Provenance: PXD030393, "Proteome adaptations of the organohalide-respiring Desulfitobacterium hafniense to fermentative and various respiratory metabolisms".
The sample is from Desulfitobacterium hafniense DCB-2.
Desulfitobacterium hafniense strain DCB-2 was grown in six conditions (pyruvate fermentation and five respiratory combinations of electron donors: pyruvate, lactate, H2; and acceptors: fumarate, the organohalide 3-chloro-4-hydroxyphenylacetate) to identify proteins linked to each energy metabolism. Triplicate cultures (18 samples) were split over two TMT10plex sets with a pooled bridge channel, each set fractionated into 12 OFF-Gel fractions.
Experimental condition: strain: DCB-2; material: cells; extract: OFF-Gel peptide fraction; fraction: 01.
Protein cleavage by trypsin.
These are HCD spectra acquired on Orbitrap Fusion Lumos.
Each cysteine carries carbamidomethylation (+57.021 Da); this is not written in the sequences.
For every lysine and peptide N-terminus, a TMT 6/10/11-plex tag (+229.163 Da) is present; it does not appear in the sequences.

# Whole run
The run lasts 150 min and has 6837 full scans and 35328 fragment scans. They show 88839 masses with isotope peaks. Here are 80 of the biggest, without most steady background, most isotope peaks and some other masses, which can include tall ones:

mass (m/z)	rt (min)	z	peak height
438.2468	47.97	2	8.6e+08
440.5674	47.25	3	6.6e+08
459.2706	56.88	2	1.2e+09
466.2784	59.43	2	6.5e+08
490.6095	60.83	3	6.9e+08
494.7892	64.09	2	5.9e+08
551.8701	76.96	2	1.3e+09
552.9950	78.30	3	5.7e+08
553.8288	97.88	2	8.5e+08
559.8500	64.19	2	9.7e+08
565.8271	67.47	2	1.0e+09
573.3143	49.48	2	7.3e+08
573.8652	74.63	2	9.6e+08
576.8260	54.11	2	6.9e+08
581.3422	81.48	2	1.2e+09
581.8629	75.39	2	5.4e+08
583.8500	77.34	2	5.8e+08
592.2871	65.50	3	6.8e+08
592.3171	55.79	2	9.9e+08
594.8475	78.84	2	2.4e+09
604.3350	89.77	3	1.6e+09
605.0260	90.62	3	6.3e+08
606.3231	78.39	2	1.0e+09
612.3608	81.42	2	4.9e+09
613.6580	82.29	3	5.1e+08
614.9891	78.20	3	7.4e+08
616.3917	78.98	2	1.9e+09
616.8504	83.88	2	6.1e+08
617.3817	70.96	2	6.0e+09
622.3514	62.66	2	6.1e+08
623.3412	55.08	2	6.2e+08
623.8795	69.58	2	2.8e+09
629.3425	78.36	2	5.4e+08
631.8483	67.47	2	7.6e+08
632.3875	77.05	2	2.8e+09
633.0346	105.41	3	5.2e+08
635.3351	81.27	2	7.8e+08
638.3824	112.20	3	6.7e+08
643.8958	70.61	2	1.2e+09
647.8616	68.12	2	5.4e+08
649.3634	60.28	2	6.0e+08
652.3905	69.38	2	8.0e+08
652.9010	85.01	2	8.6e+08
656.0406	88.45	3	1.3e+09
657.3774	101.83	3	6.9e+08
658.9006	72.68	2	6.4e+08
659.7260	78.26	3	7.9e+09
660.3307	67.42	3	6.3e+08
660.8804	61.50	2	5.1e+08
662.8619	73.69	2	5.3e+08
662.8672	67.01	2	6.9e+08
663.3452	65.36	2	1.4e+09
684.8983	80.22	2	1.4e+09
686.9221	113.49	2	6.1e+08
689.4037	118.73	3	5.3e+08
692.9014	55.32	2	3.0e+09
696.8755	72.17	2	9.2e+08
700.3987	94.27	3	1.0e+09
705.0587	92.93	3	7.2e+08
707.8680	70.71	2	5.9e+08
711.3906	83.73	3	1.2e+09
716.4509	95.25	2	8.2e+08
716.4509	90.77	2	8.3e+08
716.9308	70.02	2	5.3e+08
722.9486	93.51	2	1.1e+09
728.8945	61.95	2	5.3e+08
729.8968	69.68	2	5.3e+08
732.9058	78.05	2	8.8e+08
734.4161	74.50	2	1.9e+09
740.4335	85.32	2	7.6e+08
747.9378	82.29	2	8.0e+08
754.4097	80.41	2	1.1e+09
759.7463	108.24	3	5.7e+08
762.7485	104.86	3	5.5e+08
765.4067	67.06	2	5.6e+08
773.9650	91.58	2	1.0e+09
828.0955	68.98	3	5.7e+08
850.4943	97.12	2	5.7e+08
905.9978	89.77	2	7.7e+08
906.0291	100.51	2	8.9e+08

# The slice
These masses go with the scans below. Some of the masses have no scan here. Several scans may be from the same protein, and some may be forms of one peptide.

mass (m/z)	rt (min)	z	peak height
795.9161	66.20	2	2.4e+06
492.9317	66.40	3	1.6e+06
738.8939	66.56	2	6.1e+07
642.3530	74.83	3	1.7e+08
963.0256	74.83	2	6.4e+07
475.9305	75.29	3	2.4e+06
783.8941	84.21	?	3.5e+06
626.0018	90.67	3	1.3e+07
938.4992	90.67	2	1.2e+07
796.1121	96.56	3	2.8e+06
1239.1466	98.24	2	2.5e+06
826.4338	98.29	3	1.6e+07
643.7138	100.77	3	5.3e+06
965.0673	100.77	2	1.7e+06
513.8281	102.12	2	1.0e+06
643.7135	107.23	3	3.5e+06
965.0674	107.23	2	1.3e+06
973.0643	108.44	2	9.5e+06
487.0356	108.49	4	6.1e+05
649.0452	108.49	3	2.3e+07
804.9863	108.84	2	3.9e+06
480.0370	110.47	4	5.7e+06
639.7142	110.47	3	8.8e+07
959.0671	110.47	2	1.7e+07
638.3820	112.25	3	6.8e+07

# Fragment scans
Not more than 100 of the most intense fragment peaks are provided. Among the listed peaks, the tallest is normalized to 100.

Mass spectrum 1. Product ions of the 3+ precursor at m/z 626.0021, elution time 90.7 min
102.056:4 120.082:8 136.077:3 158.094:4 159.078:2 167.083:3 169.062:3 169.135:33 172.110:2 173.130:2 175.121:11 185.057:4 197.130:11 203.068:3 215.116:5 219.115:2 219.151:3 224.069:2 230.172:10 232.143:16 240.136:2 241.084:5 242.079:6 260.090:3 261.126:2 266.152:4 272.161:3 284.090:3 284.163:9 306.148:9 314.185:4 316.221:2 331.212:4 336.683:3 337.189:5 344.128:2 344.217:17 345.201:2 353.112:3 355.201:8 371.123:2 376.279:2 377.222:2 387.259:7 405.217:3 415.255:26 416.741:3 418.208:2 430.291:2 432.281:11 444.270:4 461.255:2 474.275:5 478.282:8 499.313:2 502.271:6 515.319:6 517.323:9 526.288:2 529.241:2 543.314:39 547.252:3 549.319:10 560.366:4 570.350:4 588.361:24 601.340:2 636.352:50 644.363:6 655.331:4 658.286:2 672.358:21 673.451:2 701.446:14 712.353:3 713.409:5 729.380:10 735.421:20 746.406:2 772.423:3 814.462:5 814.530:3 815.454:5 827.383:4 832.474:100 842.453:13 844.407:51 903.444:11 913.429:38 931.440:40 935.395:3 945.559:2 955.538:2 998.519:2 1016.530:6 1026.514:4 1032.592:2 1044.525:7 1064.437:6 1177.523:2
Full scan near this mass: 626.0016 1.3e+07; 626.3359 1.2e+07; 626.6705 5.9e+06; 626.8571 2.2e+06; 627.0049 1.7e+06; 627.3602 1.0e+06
Potential peptides:
  NAQEGDSLPVSAFVGR, almost certain, 99%
Interpreted peaks: 175.121 [y1], 232.143 [y2], 331.212 [y3], 478.282 [y4], 549.319 [y5], 636.352 [y6], 735.421 [y7], 832.474 [y8], 416.741 [y8++], 945.559 [y9], 1032.592 [y10], 344.217 [b1], 415.255 [b2], 543.314 [b3], 672.358 [b4], 729.380 [b5], 844.407 [b6], 931.440 [b7], 1044.525 [b8], 158.094 [y1-NH3], 215.116 [y2-NH3], 314.185 [y3-NH3], 461.255 [y4-NH3], 814.462 [y8-H2O], 815.454 [y8-NH3], 526.288 [b3-NH3], 655.331 [b4-NH3], 712.353 [b5-NH3], 827.383 [b6-NH3], 913.429 [b7-H2O], 1026.514 [b8-H2O], 316.221 [a1], 387.259 [a2], 515.319 [a3], 644.363 [a4], 903.444 [a7], 1016.530 [a8], 159.078 [internal-SA], 169.135 [internal-PV-CO], 185.057 [internal-DS-H2O], 197.130 [internal-PV], 203.068 [internal-DS], 219.115 [internal-AF], 242.079 [internal-GDS-H2O], 260.090 [internal-GDS], 266.152 [internal-PVS-H2O], 284.163 [internal-PVS], 306.148 [internal-SAF], 355.201 [internal-PVSA], 405.217 [internal-VSAF], 502.271 [internal-PVSAF], 601.340 [internal-PVSAFV], 102.056 [imm. E], 120.082 [imm. F], 230.172 [whole tag]

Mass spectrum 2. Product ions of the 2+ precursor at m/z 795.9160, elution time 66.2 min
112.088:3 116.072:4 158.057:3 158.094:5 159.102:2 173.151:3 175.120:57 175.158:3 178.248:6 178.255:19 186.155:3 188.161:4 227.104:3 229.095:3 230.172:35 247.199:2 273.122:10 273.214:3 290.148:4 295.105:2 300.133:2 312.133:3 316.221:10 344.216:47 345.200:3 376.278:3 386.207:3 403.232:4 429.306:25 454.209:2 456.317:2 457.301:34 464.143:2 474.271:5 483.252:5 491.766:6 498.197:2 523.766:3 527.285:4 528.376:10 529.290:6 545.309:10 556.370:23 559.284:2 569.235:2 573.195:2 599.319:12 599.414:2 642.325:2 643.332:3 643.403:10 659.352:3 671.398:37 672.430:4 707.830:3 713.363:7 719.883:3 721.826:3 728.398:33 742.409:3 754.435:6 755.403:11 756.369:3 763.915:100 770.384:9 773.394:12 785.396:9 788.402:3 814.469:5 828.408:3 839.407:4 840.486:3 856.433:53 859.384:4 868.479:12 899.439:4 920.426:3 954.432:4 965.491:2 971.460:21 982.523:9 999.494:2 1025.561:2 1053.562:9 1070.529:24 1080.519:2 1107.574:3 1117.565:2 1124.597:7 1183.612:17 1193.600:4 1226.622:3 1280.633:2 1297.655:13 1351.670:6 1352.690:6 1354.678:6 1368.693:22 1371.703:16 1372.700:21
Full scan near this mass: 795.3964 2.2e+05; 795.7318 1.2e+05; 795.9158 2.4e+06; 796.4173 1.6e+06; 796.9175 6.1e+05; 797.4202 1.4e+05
Potential peptides:
  NIVDM(ox)NNAAIDR, almost certain, 99%
Interpreted peaks: 175.120 [y1], 290.148 [y2], 403.232 [y3], 474.271 [y4], 545.309 [y5], 659.352 [y6], 773.394 [y7], 920.426 [y8], 344.216 [b1], 457.301 [b2], 556.370 [b3], 671.398 [b4], 1117.565 [b8], 158.094 [y1-NH3], 273.122 [y2-NH3], 386.207 [y3-NH3], 642.325 [y6-NH3], 756.369 [y7-NH3], 856.433 [y8-CH4SO], 971.460 [y9-CH4SO], 1070.529 [y10-CH4SO], 1183.612 [y11-CH4SO], 754.435 [b5-CH4SO], 868.479 [b6-CH4SO], 982.523 [b7-CH4SO], 1053.562 [b8-CH4SO], 1124.597 [b9-CH4SO], 316.221 [a1], 429.306 [a2], 528.376 [a3], 643.403 [a4], 763.915 [precursor-CH4SO++], 300.133 [internal-NNA], 112.088 [imm. R-NH3], 230.172 [whole tag]

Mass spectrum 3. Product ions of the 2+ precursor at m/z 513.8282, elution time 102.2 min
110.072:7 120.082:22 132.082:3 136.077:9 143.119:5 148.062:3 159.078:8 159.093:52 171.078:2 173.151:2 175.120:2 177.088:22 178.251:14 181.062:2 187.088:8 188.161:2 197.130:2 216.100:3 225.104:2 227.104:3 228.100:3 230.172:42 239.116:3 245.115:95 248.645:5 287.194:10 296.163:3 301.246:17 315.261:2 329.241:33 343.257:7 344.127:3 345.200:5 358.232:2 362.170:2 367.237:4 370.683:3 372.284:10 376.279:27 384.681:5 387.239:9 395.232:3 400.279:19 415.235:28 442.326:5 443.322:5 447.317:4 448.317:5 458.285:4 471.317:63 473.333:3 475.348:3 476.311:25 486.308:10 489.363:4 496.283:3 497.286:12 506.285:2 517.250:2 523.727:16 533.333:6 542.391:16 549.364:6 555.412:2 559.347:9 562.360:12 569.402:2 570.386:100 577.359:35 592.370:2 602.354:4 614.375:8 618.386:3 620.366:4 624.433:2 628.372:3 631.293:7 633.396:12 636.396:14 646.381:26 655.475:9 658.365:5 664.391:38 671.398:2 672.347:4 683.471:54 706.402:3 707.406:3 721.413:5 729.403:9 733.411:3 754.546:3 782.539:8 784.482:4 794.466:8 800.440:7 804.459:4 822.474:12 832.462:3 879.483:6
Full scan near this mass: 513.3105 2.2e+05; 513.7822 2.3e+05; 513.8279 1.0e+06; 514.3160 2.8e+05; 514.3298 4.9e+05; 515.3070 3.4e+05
Potential peptides:
  GIAVIVPE, almost certain, 99%
Interpreted peaks: 148.062 [y1], 245.115 [y2], 287.194 [b1], 400.279 [b2], 471.317 [b3], 570.386 [b4], 683.471 [b5], 782.539 [b6], 227.104 [y2-H2O], 372.284 [a2], 443.322 [a3], 542.391 [a4], 655.475 [a5], 754.546 [a6], 230.172 [whole tag]

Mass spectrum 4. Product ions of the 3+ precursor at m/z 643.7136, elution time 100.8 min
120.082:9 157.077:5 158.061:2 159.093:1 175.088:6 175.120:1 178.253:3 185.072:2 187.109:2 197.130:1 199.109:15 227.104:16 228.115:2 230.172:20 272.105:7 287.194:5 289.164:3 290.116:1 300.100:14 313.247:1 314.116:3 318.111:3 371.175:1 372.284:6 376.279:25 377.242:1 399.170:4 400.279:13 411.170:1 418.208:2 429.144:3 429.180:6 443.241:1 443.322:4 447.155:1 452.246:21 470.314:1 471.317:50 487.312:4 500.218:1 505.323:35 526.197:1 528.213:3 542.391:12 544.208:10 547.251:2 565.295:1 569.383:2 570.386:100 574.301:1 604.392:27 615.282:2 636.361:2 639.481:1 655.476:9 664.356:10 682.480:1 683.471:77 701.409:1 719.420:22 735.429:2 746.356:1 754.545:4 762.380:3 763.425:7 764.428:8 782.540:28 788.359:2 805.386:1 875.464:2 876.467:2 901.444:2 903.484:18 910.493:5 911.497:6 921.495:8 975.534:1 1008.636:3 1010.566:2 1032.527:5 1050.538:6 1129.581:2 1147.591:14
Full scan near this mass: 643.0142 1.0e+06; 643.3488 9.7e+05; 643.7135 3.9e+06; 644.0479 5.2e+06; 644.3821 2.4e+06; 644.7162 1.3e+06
Relative to scan 3, this peptide measures about 902.48 Da heavier. The peaks in common include that scan's b1, b2, b3, b4, b5 and b6. Shifted by that mass: that scan's y1 to 1050.538 (y6 here), y2 to 1147.591 (y7 here).
Potential peptides:
  GIAVIVPEW(ox)DVEK, highly likely, 90%
Interpreted peaks: 376.279 [y1], 505.323 [y2], 604.392 [y3], 719.420 [y4], 921.495 [y5], 1050.538 [y6], 1147.591 [y7], 574.301 [y7++], 287.194 [b1], 400.279 [b2], 471.317 [b3], 570.386 [b4], 683.471 [b5], 782.540 [b6], 1008.636 [b8], 487.312 [y2-H2O], 701.409 [y4-H2O], 903.484 [y5-H2O], 452.246 [y5-H2O++], 1032.527 [y6-H2O], 1129.581 [y7-H2O], 565.295 [y7-H2O++], 372.284 [a2], 443.322 [a3], 542.391 [a4], 655.476 [a5], 754.545 [a6], 197.130 [internal-VP], 199.109 [internal-PE-CO], 227.104 [internal-PE], 290.116 [internal-W(ox)D-CO], 318.111 [internal-W(ox)D], 411.170 [internal-PEW(ox)-H2O], 429.144 [internal-EW(ox)D-H2O], 429.180 [internal-PEW(ox)], 447.155 [internal-EW(ox)D], 544.208 [internal-PEW(ox)D], 159.093 [imm. W], 230.172 [whole tag]

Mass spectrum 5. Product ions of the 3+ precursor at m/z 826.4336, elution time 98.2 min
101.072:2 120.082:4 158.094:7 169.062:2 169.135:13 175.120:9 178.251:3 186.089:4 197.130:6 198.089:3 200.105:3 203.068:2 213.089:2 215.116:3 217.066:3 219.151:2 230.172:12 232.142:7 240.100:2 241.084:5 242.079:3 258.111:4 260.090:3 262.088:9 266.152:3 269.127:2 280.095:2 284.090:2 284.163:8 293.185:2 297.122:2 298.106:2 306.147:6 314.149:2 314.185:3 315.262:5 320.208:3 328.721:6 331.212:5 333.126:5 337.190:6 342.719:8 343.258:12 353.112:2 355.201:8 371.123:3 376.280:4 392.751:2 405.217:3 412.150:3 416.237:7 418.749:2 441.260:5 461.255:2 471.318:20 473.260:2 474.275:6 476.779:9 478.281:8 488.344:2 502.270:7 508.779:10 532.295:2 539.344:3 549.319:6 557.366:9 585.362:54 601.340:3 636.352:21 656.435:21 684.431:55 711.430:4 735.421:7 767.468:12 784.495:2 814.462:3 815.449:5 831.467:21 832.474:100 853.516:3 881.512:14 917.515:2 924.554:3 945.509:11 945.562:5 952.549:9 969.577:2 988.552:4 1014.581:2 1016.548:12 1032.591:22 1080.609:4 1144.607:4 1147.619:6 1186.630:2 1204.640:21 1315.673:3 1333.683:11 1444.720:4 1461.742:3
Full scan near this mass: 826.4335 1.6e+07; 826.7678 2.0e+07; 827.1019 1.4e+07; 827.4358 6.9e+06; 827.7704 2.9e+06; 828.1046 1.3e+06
Compared with scan 1, the neutral mass is about 601.29 Da heavier. The peaks in common include scan 1's y3, y4, y5, y6, y7, y8, y9 and y10. Shifted by that mass: that scan's b1 to 945.509 (b6 here), b2 to 1016.548 (b7 here), b3 to 1144.607 (b8 here).
Potential peptides:
  IQNVM(ox)NAQEGDSLPVSAFVGR, almost certain, 99%
Interpreted peaks: 175.120 [y1], 232.142 [y2], 331.212 [y3], 478.281 [y4], 549.319 [y5], 636.352 [y6], 735.421 [y7], 832.474 [y8], 945.562 [y9], 1032.591 [y10], 1147.619 [y11], 1204.640 [y12], 1333.683 [y13], 1461.742 [y14], 343.258 [b1], 471.318 [b2], 585.362 [b3], 684.431 [b4], 831.467 [b5], 945.509 [b6], 1016.548 [b7], 1144.607 [b8], 158.094 [y1-NH3], 215.116 [y2-NH3], 314.185 [y3-NH3], 461.255 [y4-NH3], 532.295 [y5-NH3], 814.462 [y8-H2O], 815.449 [y8-NH3], 1014.581 [y10-H2O], 1186.630 [y12-H2O], 1315.673 [y13-H2O], 1444.720 [y14-NH3], 767.468 [b5-CH4SO], 881.512 [b6-CH4SO], 952.549 [b7-CH4SO], 1080.609 [b8-CH4SO], 315.262 [a1], 557.366 [a3], 656.435 [a4], 917.515 [a6], 988.552 [a7], 169.135 [internal-PV-CO], 186.089 [internal-NA], 197.130 [internal-PV], 200.105 [internal-AQ], 203.068 [internal-DS], 240.100 [internal-QE-H2O], 242.079 [internal-GDS-H2O], 258.111 [internal-QE], 260.090 [internal-GDS], 262.088 [internal-M(ox)N], 266.152 [internal-PVS-H2O], 284.163 [internal-PVS], 306.147 [internal-SAF], 314.149 [internal-NAQ], 333.126 [internal-M(ox)NA], 355.201 [internal-PVSA], 405.217 [internal-VSAF], 502.270 [internal-PVSAF], 601.340 [internal-PVSAFV], 101.072 [imm. Q], 120.082 [imm. F], 230.172 [whole tag]

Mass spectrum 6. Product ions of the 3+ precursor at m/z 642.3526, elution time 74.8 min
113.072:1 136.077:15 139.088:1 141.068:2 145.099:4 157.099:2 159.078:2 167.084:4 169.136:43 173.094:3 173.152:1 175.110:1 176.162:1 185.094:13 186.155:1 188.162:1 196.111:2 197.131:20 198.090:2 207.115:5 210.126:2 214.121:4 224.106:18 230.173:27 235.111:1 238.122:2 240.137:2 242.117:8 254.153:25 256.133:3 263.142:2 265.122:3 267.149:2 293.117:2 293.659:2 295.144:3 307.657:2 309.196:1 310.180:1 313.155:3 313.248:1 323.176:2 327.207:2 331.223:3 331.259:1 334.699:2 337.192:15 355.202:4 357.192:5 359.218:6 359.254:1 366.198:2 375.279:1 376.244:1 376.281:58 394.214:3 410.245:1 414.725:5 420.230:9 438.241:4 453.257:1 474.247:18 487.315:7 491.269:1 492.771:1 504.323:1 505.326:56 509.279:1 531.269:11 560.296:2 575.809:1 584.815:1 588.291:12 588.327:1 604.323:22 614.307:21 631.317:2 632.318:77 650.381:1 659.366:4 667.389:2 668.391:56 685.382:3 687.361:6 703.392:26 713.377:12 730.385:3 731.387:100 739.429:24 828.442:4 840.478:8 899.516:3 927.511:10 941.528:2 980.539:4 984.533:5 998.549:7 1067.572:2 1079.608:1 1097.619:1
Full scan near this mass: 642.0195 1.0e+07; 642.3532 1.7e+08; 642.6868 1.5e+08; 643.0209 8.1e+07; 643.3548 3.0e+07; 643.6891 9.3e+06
Potential peptides:
  EDGTVPVGTTAYEK, almost certain, 99%
Interpreted peaks: 376.281 [y1], 505.326 [y2], 668.391 [y3], 334.699 [y3++], 739.429 [y4], 840.478 [y5], 941.528 [y6], 998.549 [y7], 1097.619 [y8], 359.218 [b1], 474.247 [b2], 531.269 [b3], 632.318 [b4], 731.387 [b5], 828.442 [b6], 927.511 [b7], 984.533 [b8], 359.254 [y1-NH3], 487.315 [y2-H2O], 650.381 [y3-H2O], 980.539 [y7-H2O], 491.269 [y7-NH3++], 1079.608 [y8-H2O], 614.307 [b4-H2O], 713.377 [b5-H2O], 1067.572 [b9-H2O], 331.223 [a1], 604.323 [a4], 703.392 [a5], 899.516 [a7], 141.068 [internal-GT-H2O], 145.099 [internal-TA-CO], 157.099 [internal-VG], 159.078 [internal-GT], 169.136 [internal-VP-CO], 173.094 [internal-TA], 197.131 [internal-VP], 207.115 [internal-AY-CO], 235.111 [internal-AY], 254.153 [internal-PVG], 265.122 [internal-YE-CO], 293.117 [internal-YE], 355.202 [internal-GTVP], 136.077 [imm. Y], 230.173 [whole tag]

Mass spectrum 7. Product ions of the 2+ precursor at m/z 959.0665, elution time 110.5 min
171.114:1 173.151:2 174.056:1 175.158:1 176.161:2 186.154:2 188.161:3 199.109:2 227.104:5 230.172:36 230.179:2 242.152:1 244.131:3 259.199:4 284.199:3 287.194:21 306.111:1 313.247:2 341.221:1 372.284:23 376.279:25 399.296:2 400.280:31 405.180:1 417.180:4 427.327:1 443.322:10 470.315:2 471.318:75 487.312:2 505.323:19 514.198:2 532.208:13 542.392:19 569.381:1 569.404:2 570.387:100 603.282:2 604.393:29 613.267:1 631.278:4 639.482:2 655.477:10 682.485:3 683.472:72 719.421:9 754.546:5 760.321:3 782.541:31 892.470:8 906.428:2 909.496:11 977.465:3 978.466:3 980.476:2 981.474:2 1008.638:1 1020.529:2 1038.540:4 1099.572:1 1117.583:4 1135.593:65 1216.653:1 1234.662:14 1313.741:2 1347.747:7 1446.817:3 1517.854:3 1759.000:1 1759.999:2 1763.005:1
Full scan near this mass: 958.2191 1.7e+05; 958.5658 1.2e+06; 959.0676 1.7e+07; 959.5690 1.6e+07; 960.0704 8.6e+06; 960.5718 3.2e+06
Compared with scan 4, this peptide measures about 12.00 Da lighter. The peaks in common include that scan's b4, b5, b6, b8, y1, y2, y3 and y4. Shifted by that mass: that scan's y5 to 909.496, y6 to 1038.540, y7 to 1135.593.
Potential peptides:
  GIAVIVPEW(kyn)DVEK, highly likely, 90%
Interpreted peaks: 376.279 [y1], 505.323 [y2], 604.393 [y3], 719.421 [y4], 909.496 [y5], 1038.540 [y6], 1135.593 [y7], 1234.662 [y8], 1347.747 [y9], 1446.817 [y10], 1517.854 [y11], 287.194 [b1], 400.280 [b2], 471.318 [b3], 570.387 [b4], 683.472 [b5], 782.541 [b6], 1008.638 [b8], 1313.741 [b10], 487.312 [y2-H2O], 892.470 [y5-NH3], 1020.529 [y6-H2O], 1117.583 [y7-H2O], 1216.653 [y8-H2O], 259.199 [a1], 372.284 [a2], 443.322 [a3], 542.392 [a4], 655.477 [a5], 754.546 [a6], 171.114 [internal-AV], 199.109 [internal-PE-CO], 227.104 [internal-PE], 284.199 [internal-IAV], 306.111 [internal-W(kyn)D], 405.180 [internal-W(kyn)DV], 417.180 [internal-PEW(kyn)], 532.208 [internal-PEW(kyn)D], 631.278 [internal-PEW(kyn)DV], 760.321 [internal-PEW(kyn)DVE], 230.172 [whole tag]

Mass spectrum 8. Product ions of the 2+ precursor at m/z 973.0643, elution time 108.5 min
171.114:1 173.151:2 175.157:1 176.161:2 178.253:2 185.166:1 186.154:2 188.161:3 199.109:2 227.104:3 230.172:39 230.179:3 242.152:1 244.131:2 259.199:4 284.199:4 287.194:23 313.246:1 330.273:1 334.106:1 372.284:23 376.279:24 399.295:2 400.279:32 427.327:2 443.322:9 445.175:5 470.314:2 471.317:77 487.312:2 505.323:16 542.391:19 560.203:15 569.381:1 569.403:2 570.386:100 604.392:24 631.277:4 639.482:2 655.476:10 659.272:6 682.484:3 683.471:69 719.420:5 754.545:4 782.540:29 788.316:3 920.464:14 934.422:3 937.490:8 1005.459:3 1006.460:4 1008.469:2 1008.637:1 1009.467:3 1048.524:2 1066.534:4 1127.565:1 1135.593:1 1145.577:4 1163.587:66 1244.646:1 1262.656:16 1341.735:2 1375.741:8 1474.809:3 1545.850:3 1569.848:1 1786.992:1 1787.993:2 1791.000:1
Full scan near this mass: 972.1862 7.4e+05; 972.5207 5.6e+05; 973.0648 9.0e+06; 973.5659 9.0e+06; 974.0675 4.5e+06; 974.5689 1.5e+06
Against scan 4, this peptide measures about 16.00 Da heavier. The peaks in common include scan 4's b4, b5, b6, b8, y1, y2, y3 and y4. Moved by the same mass: scan 4's y5 to 937.490, y6 to 1066.534, y7 to 1163.587.
Potential peptides:
  GIAVIVPEW(diox)DVEK, highly likely, 90%
Interpreted peaks: 376.279 [y1], 505.323 [y2], 604.392 [y3], 719.420 [y4], 937.490 [y5], 1066.534 [y6], 1163.587 [y7], 1262.656 [y8], 1375.741 [y9], 1474.809 [y10], 1545.850 [y11], 287.194 [b1], 400.279 [b2], 471.317 [b3], 570.386 [b4], 683.471 [b5], 782.540 [b6], 1008.637 [b8], 1341.735 [b10], 1569.848 [b12], 487.312 [y2-H2O], 920.464 [y5-NH3], 1048.524 [y6-H2O], 1145.577 [y7-H2O], 1244.646 [y8-H2O], 259.199 [a1], 372.284 [a2], 443.322 [a3], 542.391 [a4], 655.476 [a5], 754.545 [a6], 171.114 [internal-AV], 199.109 [internal-PE-CO], 227.104 [internal-PE], 284.199 [internal-IAV], 334.106 [internal-W(diox)D], 445.175 [internal-PEW(diox)], 560.203 [internal-PEW(diox)D], 659.272 [internal-PEW(diox)DV], 788.316 [internal-PEW(diox)DVE], 230.172 [whole tag]

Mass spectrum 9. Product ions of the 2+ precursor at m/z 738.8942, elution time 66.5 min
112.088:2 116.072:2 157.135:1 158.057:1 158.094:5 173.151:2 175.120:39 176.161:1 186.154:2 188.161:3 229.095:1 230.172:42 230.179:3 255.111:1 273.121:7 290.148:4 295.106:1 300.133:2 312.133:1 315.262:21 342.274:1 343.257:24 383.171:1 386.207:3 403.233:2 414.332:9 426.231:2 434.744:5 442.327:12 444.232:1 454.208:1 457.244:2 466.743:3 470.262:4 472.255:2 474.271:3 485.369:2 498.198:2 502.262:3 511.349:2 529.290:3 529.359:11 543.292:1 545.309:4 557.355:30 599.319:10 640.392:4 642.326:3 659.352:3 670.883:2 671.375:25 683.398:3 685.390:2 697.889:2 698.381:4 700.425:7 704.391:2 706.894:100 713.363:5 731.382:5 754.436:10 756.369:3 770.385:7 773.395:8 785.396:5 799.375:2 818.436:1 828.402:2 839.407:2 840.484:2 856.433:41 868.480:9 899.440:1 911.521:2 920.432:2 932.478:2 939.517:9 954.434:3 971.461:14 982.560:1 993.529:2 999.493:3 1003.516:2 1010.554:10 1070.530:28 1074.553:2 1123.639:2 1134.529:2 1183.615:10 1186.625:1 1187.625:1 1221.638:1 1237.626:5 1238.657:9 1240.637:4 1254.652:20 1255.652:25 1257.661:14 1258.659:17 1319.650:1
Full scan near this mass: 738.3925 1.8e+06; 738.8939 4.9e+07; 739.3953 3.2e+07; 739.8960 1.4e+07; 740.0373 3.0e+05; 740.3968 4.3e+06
Compared with scan 2, this peptide measures about 114.04 Da lighter. Recurring here: that scan's y1, y2, y3, y4, y5, y6, y7 and y8. Moved by the same mass: scan 2's b2 to 343.257 (b1 here), b3 to 442.327 (b2 here), b4 to 557.355 (b3 here), b8 to 1003.516 (b7 here).
Potential peptides:
  IVDM(ox)NNAAIDR, almost certain, 99%
Interpreted peaks: 175.120 [y1], 290.148 [y2], 403.233 [y3], 474.271 [y4], 545.309 [y5], 659.352 [y6], 773.395 [y7], 920.432 [y8], 1134.529 [y10], 343.257 [b1], 442.327 [b2], 557.355 [b3], 704.391 [b4], 818.436 [b5], 932.478 [b6], 1003.516 [b7], 1074.553 [b8], 158.094 [y1-NH3], 273.121 [y2-NH3], 386.207 [y3-NH3], 457.244 [y4-NH3], 642.326 [y6-NH3], 756.369 [y7-NH3], 856.433 [y8-CH4SO], 971.461 [y9-CH4SO], 1070.530 [y10-CH4SO], 640.392 [b4-CH4SO], 754.436 [b5-CH4SO], 868.480 [b6-CH4SO], 939.517 [b7-CH4SO], 1010.554 [b8-CH4SO], 1123.639 [b9-CH4SO], 315.262 [a1], 414.332 [a2], 529.359 [a3], 706.894 [precursor-CH4SO++], 300.133 [internal-NNA], 112.088 [imm. R-NH3], 230.172 [whole tag]

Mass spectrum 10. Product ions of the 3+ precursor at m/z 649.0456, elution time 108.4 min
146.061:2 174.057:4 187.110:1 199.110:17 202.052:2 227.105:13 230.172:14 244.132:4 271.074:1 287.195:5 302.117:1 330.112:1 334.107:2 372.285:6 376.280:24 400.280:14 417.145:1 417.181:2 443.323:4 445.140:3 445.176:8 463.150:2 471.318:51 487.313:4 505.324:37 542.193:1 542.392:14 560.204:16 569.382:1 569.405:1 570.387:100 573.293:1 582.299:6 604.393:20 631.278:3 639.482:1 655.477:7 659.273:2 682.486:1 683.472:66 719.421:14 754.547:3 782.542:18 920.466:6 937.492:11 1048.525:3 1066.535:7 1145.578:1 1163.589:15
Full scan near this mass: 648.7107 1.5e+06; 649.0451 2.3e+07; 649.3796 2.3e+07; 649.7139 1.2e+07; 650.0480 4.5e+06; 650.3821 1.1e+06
The same neutral mass as scan 8, in a different charge state and at about the same time. Recurring here: that scan's b6, y1, y2, y3, y4, y5, y6 and y7.
Potential peptides:
  GIAVIVPEW(diox)DVEK, highly likely, 90%
Interpreted peaks: 376.280 [y1], 505.324 [y2], 604.393 [y3], 719.421 [y4], 937.492 [y5], 1066.535 [y6], 1163.589 [y7], 582.299 [y7++], 287.195 [b1], 400.280 [b2], 471.318 [b3], 570.387 [b4], 683.472 [b5], 782.542 [b6], 487.313 [y2-H2O], 920.466 [y5-NH3], 1048.525 [y6-H2O], 1145.578 [y7-H2O], 573.293 [y7-H2O++], 372.285 [a2], 443.323 [a3], 542.392 [a4], 655.477 [a5], 754.547 [a6], 199.110 [internal-PE-CO], 227.105 [internal-PE], 334.107 [internal-W(diox)D], 445.140 [internal-EW(diox)D-H2O], 445.176 [internal-PEW(diox)], 463.150 [internal-EW(diox)D], 560.204 [internal-PEW(diox)D], 659.273 [internal-PEW(diox)DV], 230.172 [whole tag]

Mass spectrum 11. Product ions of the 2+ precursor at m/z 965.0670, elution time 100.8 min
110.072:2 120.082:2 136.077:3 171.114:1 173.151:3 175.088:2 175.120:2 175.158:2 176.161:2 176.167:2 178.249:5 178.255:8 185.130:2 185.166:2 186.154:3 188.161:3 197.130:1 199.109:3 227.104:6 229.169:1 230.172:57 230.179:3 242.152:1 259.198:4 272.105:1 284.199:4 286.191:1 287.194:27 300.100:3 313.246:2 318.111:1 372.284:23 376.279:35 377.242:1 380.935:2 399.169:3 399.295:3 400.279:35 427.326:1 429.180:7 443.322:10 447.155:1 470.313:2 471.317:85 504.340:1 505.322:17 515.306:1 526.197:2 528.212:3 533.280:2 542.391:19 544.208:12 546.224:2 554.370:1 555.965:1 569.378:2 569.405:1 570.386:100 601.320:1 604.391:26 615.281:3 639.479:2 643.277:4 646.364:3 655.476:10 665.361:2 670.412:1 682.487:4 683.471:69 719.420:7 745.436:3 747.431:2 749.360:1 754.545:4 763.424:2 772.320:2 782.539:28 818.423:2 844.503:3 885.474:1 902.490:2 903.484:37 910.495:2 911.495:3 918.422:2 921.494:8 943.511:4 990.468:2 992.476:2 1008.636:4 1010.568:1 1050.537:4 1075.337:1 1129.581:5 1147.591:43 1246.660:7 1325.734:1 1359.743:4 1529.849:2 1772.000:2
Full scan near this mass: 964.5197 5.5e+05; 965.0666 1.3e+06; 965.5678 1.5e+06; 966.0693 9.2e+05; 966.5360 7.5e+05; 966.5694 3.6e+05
Same neutral mass as scan 4, in a different charge state and at about the same time. The peaks in common include scan 4's b8, y1, y2, y3, y4, y5, y6 and y7.
Potential peptides:
  GIAVIVPEW(ox)DVEK, highly likely, 90%
Interpreted peaks: 376.279 [y1], 505.322 [y2], 604.391 [y3], 719.420 [y4], 921.494 [y5], 1050.537 [y6], 1147.591 [y7], 1246.660 [y8], 1359.743 [y9], 1529.849 [y11], 287.194 [b1], 400.279 [b2], 471.317 [b3], 570.386 [b4], 683.471 [b5], 782.539 [b6], 1008.636 [b8], 1325.734 [b10], 903.484 [y5-H2O], 1129.581 [y7-H2O], 259.198 [a1], 372.284 [a2], 443.322 [a3], 542.391 [a4], 655.476 [a5], 754.545 [a6], 171.114 [internal-AV], 185.130 [internal-IA], 197.130 [internal-VP], 199.109 [internal-PE-CO], 227.104 [internal-PE], 284.199 [internal-IAV], 318.111 [internal-W(ox)D], 429.180 [internal-PEW(ox)], 447.155 [internal-EW(ox)D], 544.208 [internal-PEW(ox)D], 546.224 [internal-EW(ox)DV], 643.277 [internal-PEW(ox)DV], 772.320 [internal-PEW(ox)DVE], 230.172 [whole tag]

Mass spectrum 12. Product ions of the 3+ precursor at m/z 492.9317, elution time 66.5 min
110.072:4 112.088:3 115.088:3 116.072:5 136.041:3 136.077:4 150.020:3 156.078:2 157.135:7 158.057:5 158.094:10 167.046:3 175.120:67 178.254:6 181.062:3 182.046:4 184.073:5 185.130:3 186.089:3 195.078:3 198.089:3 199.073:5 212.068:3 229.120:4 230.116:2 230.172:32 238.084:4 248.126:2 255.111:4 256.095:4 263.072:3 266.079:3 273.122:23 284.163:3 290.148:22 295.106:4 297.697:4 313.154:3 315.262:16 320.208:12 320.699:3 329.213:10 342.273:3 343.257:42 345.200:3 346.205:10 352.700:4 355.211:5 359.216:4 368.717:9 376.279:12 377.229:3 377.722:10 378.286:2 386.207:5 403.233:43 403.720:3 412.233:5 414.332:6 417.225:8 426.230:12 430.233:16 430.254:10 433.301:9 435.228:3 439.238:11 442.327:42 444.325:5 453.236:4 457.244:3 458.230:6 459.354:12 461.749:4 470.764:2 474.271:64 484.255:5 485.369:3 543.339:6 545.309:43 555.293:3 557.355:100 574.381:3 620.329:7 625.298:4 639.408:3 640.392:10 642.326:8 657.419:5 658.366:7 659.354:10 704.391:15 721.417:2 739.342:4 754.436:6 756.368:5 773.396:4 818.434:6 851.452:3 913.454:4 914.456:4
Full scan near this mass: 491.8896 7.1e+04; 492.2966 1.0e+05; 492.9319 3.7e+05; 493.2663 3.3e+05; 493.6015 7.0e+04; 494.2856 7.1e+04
Same neutral mass as scan 9, at another charge and at about the same time. The peaks in common include that scan's b5, y1, y2, y3, y4, y5, y6 and y7.
Potential peptides:
  IVDM(ox)NNAAIDR, almost certain, 99%
Interpreted peaks: 175.120 [y1], 290.148 [y2], 403.233 [y3], 474.271 [y4], 545.309 [y5], 659.354 [y6], 773.396 [y7], 343.257 [b1], 442.327 [b2], 557.355 [b3], 704.391 [b4], 818.434 [b5], 158.094 [y1-NH3], 273.122 [y2-NH3], 386.207 [y3-NH3], 457.244 [y4-NH3], 642.326 [y6-NH3], 756.368 [y7-NH3], 640.392 [b4-CH4SO], 754.436 [b5-CH4SO], 315.262 [a1], 414.332 [a2], 157.135 [internal-AI-CO], 185.130 [internal-AI], 186.089 [internal-NA], 229.120 [internal-ID], 263.072 [internal-DM(ox)], 112.088 [imm. R-NH3], 230.172 [whole tag]

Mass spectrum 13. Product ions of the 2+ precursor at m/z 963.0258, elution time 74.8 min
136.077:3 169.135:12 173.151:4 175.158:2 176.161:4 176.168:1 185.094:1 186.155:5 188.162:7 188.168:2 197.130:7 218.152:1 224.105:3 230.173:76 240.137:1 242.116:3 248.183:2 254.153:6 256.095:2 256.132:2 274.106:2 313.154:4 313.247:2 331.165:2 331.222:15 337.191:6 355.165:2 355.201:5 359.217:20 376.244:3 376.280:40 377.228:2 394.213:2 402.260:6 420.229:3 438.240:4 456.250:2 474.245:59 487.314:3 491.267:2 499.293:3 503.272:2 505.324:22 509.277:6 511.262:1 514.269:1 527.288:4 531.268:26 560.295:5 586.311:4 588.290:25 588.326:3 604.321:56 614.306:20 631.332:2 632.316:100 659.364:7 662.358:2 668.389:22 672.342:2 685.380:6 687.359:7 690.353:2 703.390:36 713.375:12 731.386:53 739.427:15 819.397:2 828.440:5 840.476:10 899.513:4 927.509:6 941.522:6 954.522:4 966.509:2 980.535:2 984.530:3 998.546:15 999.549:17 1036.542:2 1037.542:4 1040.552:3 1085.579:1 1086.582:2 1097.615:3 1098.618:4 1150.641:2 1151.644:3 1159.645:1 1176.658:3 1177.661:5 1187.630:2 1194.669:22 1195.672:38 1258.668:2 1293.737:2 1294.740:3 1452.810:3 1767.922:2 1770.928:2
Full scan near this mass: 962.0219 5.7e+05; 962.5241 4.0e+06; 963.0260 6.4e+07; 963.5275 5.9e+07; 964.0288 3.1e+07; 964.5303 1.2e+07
The same neutral mass as scan 6, at another charge and at about the same time. Shared peaks include that scan's y1, y2, y3, y4, y5, y6, y7 and y8.
Potential peptides:
  EDGTVPVGTTAYEK, almost certain, 99%
Interpreted peaks: 376.280 [y1], 505.324 [y2], 668.389 [y3], 739.427 [y4], 840.476 [y5], 941.522 [y6], 998.546 [y7], 1097.615 [y8], 1194.669 [y9], 1293.737 [y10], 359.217 [b1], 474.245 [b2], 531.268 [b3], 632.316 [b4], 731.386 [b5], 828.440 [b6], 927.509 [b7], 984.530 [b8], 1085.579 [b9], 487.314 [y2-H2O], 980.535 [y7-H2O], 491.267 [y7-NH3++], 1176.658 [y9-H2O], 614.306 [b4-H2O], 713.375 [b5-H2O], 331.222 [a1], 503.272 [a3], 604.321 [a4], 703.390 [a5], 899.513 [a7], 954.522 [precursor-NH3++], 169.135 [internal-VP-CO], 197.130 [internal-VP], 254.153 [internal-PVG], 256.095 [internal-DGT-H2O], 274.106 [internal-DGT], 331.165 [internal-GTTA], 355.201 [internal-GTVP], 456.250 [internal-PVGTT], 527.288 [internal-PVGTTA], 136.077 [imm. Y], 230.173 [whole tag], 999.549 [y7 iso1], 1086.582 [b9 iso1]

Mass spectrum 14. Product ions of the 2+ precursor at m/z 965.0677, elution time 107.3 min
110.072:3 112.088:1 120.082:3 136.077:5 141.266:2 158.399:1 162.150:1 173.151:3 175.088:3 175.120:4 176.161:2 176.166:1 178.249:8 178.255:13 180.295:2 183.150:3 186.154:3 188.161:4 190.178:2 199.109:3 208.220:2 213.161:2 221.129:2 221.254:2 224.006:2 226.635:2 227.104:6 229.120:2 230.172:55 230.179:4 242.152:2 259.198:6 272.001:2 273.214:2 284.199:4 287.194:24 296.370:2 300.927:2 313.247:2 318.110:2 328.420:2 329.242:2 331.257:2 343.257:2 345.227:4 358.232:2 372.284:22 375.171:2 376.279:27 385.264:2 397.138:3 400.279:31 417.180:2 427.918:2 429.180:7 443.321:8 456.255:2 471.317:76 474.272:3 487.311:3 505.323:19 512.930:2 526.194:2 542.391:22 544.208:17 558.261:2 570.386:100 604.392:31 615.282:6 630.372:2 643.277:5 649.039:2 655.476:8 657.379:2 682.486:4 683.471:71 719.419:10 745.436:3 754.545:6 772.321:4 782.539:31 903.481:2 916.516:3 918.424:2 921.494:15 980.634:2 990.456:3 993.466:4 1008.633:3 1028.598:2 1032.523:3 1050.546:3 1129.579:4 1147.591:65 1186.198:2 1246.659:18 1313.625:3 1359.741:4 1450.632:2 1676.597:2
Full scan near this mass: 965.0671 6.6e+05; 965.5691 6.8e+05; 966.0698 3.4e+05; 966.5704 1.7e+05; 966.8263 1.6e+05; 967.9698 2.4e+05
Same precursor as scan 11, but 6 min later. Recurring here: scan 11's y2, y3, y4, y5, y6, y7, y8 and y9.
Potential peptides:
  GIAVIVPEW(ox)DVEK, highly likely, 90%
Interpreted peaks: 376.279 [y1], 505.323 [y2], 604.392 [y3], 719.419 [y4], 921.494 [y5], 1050.546 [y6], 1147.591 [y7], 1246.659 [y8], 1359.741 [y9], 287.194 [b1], 400.279 [b2], 471.317 [b3], 570.386 [b4], 683.471 [b5], 782.539 [b6], 1008.633 [b8], 487.311 [y2-H2O], 903.481 [y5-H2O], 1032.523 [y6-H2O], 1129.579 [y7-H2O], 259.198 [a1], 372.284 [a2], 443.321 [a3], 542.391 [a4], 655.476 [a5], 754.545 [a6], 199.109 [internal-PE-CO], 213.161 [internal-VI], 227.104 [internal-PE], 229.120 [internal-VE], 284.199 [internal-IAV], 318.110 [internal-W(ox)D], 417.180 [internal-W(ox)DV], 429.180 [internal-PEW(ox)], 544.208 [internal-PEW(ox)D], 643.277 [internal-PEW(ox)DV], 772.321 [internal-PEW(ox)DVE], 230.172 [whole tag]

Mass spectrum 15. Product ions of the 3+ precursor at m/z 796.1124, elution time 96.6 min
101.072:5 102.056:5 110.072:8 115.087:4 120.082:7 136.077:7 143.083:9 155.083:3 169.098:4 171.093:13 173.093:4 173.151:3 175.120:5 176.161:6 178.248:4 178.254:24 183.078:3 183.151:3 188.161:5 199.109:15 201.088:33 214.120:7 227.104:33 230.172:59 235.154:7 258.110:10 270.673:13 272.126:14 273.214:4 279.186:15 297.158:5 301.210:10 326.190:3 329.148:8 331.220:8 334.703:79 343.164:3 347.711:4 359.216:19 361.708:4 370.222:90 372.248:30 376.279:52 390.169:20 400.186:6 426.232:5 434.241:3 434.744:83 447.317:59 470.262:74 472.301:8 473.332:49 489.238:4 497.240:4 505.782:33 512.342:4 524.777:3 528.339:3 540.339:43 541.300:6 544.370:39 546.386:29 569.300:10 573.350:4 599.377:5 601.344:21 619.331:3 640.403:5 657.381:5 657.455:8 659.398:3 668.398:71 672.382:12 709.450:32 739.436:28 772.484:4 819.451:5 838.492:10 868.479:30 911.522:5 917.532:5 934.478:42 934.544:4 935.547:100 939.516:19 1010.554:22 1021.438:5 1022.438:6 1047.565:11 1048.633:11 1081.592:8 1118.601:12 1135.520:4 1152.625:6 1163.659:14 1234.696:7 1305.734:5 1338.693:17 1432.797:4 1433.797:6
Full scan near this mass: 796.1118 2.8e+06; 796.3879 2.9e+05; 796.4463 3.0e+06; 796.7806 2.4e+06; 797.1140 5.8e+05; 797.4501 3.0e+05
Potential peptides:
  AAPAQAEAAAAADLPEYVAK, almost certain, 99%
Interpreted peaks: 376.279 [y1], 447.317 [y2], 546.386 [y3], 709.450 [y4], 838.492 [y5], 935.547 [y6], 1048.633 [y7], 1163.659 [y8], 1234.696 [y9], 1305.734 [y10], 301.210 [b1], 372.248 [b2], 540.339 [b4], 668.398 [b5], 739.436 [b6], 868.479 [b7], 939.516 [b8], 1010.554 [b9], 1081.592 [b10], 1152.625 [b11], 1338.693 [b13], 917.532 [y6-H2O], 273.214 [a1], 512.342 [a4], 640.403 [a5], 911.522 [a8], 214.120 [internal-AAA], 258.110 [internal-AAD], 272.126 [internal-AEA], 297.158 [internal-PAQ], 329.148 [internal-QAE], 343.164 [internal-AEAA], 390.169 [internal-PEY], 400.186 [internal-AQAE], 489.238 [internal-PEYV], 497.240 [internal-PAQAE], 101.072 [imm. Q], 102.056 [imm. E], 136.077 [imm. Y], 230.172 [whole tag]

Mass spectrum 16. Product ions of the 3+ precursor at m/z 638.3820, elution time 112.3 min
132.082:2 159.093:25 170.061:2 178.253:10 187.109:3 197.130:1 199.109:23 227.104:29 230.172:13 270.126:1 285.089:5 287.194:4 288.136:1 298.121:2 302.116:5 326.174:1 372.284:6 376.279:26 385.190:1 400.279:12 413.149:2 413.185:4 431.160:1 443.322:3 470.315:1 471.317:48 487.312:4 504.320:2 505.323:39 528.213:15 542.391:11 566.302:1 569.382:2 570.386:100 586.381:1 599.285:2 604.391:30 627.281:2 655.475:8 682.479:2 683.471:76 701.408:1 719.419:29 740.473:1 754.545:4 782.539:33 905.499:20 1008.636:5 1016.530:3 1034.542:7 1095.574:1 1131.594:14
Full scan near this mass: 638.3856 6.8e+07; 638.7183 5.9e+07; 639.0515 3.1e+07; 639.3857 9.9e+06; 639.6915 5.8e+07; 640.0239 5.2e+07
Against scan 7, the neutral mass is about 3.99 Da lighter. The peaks in common include that scan's b4, b5, b6, b8, y1, y2, y3 and y4. Shifted by that mass: scan 7's y5 to 905.499, y6 to 1034.542, y7 to 1131.594.
Potential peptides:
  GIAVIVPEWDVEK, almost certain, 99%
Interpreted peaks: 376.279 [y1], 505.323 [y2], 604.391 [y3], 719.419 [y4], 905.499 [y5], 1034.542 [y6], 1131.594 [y7], 566.302 [y7++], 287.194 [b1], 400.279 [b2], 471.317 [b3], 570.386 [b4], 683.471 [b5], 782.539 [b6], 1008.636 [b8], 487.312 [y2-H2O], 586.381 [y3-H2O], 701.408 [y4-H2O], 1016.530 [y6-H2O], 372.284 [a2], 443.322 [a3], 542.391 [a4], 655.475 [a5], 754.545 [a6], 197.130 [internal-VP], 199.109 [internal-PE-CO], 227.104 [internal-PE], 302.116 [internal-WD], 326.174 [internal-VPE], 413.149 [internal-EWD-H2O], 413.185 [internal-PEW], 431.160 [internal-EWD], 528.213 [internal-PEWD], 627.281 [internal-PEWDV], 159.093 [imm. W], 230.172 [whole tag]

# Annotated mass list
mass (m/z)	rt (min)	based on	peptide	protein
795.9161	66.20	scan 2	NIVDM(ox)NNAAIDR	Pyruvate:ferredoxin oxidoreductase (B8FY18)
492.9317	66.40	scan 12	IVDM(ox)NNAAIDR	Pyruvate:ferredoxin oxidoreductase (B8FY18)
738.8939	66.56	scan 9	IVDM(ox)NNAAIDR	Pyruvate:ferredoxin oxidoreductase (B8FY18)
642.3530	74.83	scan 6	EDGTVPVGTTAYEK	Pyruvate:ferredoxin oxidoreductase (B8FY18)
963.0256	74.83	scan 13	EDGTVPVGTTAYEK	Pyruvate:ferredoxin oxidoreductase (B8FY18)
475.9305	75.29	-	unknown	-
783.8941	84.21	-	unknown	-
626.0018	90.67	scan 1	NAQEGDSLPVSAFVGR	Pyruvate:ferredoxin oxidoreductase (B8FY18)
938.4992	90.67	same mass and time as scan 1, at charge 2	NAQEGDSLPVSAFVGR	Pyruvate:ferredoxin oxidoreductase (B8FY18)
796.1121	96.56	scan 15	AAPAQAEAAAAADLPEYVAK	Pyruvate:ferredoxin oxidoreductase (B8FY18)
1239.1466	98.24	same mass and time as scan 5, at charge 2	IQNVM(ox)NAQEGDSLPVSAFVGR	Pyruvate:ferredoxin oxidoreductase (B8FY18)
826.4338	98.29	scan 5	IQNVM(ox)NAQEGDSLPVSAFVGR	Pyruvate:ferredoxin oxidoreductase (B8FY18)
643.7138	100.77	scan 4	GIAVIVPEW(ox)DVEK	Pyruvate:ferredoxin oxidoreductase (B8FY18)
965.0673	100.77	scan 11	GIAVIVPEW(ox)DVEK	Pyruvate:ferredoxin oxidoreductase (B8FY18)
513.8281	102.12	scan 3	GIAVIVPE	Pyruvate:ferredoxin oxidoreductase (B8FY18)
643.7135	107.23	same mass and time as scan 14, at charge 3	GIAVIVPEW(ox)DVEK	Pyruvate:ferredoxin oxidoreductase (B8FY18)
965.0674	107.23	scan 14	GIAVIVPEW(ox)DVEK	Pyruvate:ferredoxin oxidoreductase (B8FY18)
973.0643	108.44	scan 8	GIAVIVPEW(diox)DVEK	Pyruvate:ferredoxin oxidoreductase (B8FY18)
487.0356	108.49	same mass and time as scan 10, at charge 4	GIAVIVPEW(diox)DVEK	Pyruvate:ferredoxin oxidoreductase (B8FY18)
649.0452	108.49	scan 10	GIAVIVPEW(diox)DVEK	Pyruvate:ferredoxin oxidoreductase (B8FY18)
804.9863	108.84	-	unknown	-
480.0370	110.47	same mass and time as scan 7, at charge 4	GIAVIVPEW(kyn)DVEK	Pyruvate:ferredoxin oxidoreductase (B8FY18)
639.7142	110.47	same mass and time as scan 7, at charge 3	GIAVIVPEW(kyn)DVEK	Pyruvate:ferredoxin oxidoreductase (B8FY18)
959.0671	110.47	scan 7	GIAVIVPEW(kyn)DVEK	Pyruvate:ferredoxin oxidoreductase (B8FY18)
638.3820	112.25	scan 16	GIAVIVPEWDVEK	Pyruvate:ferredoxin oxidoreductase (B8FY18)

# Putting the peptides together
- Scans 1, 2, 3, 4, 5, 6, 7, 8, 9, 10, 11, 12, 13, 14, 15 and 16: 8 peptides of Pyruvate:ferredoxin oxidoreductase (Dhaf_0054, B8FY18). These scans cover residues 594-605, 622-676 and 678-690 of its 1176 residues.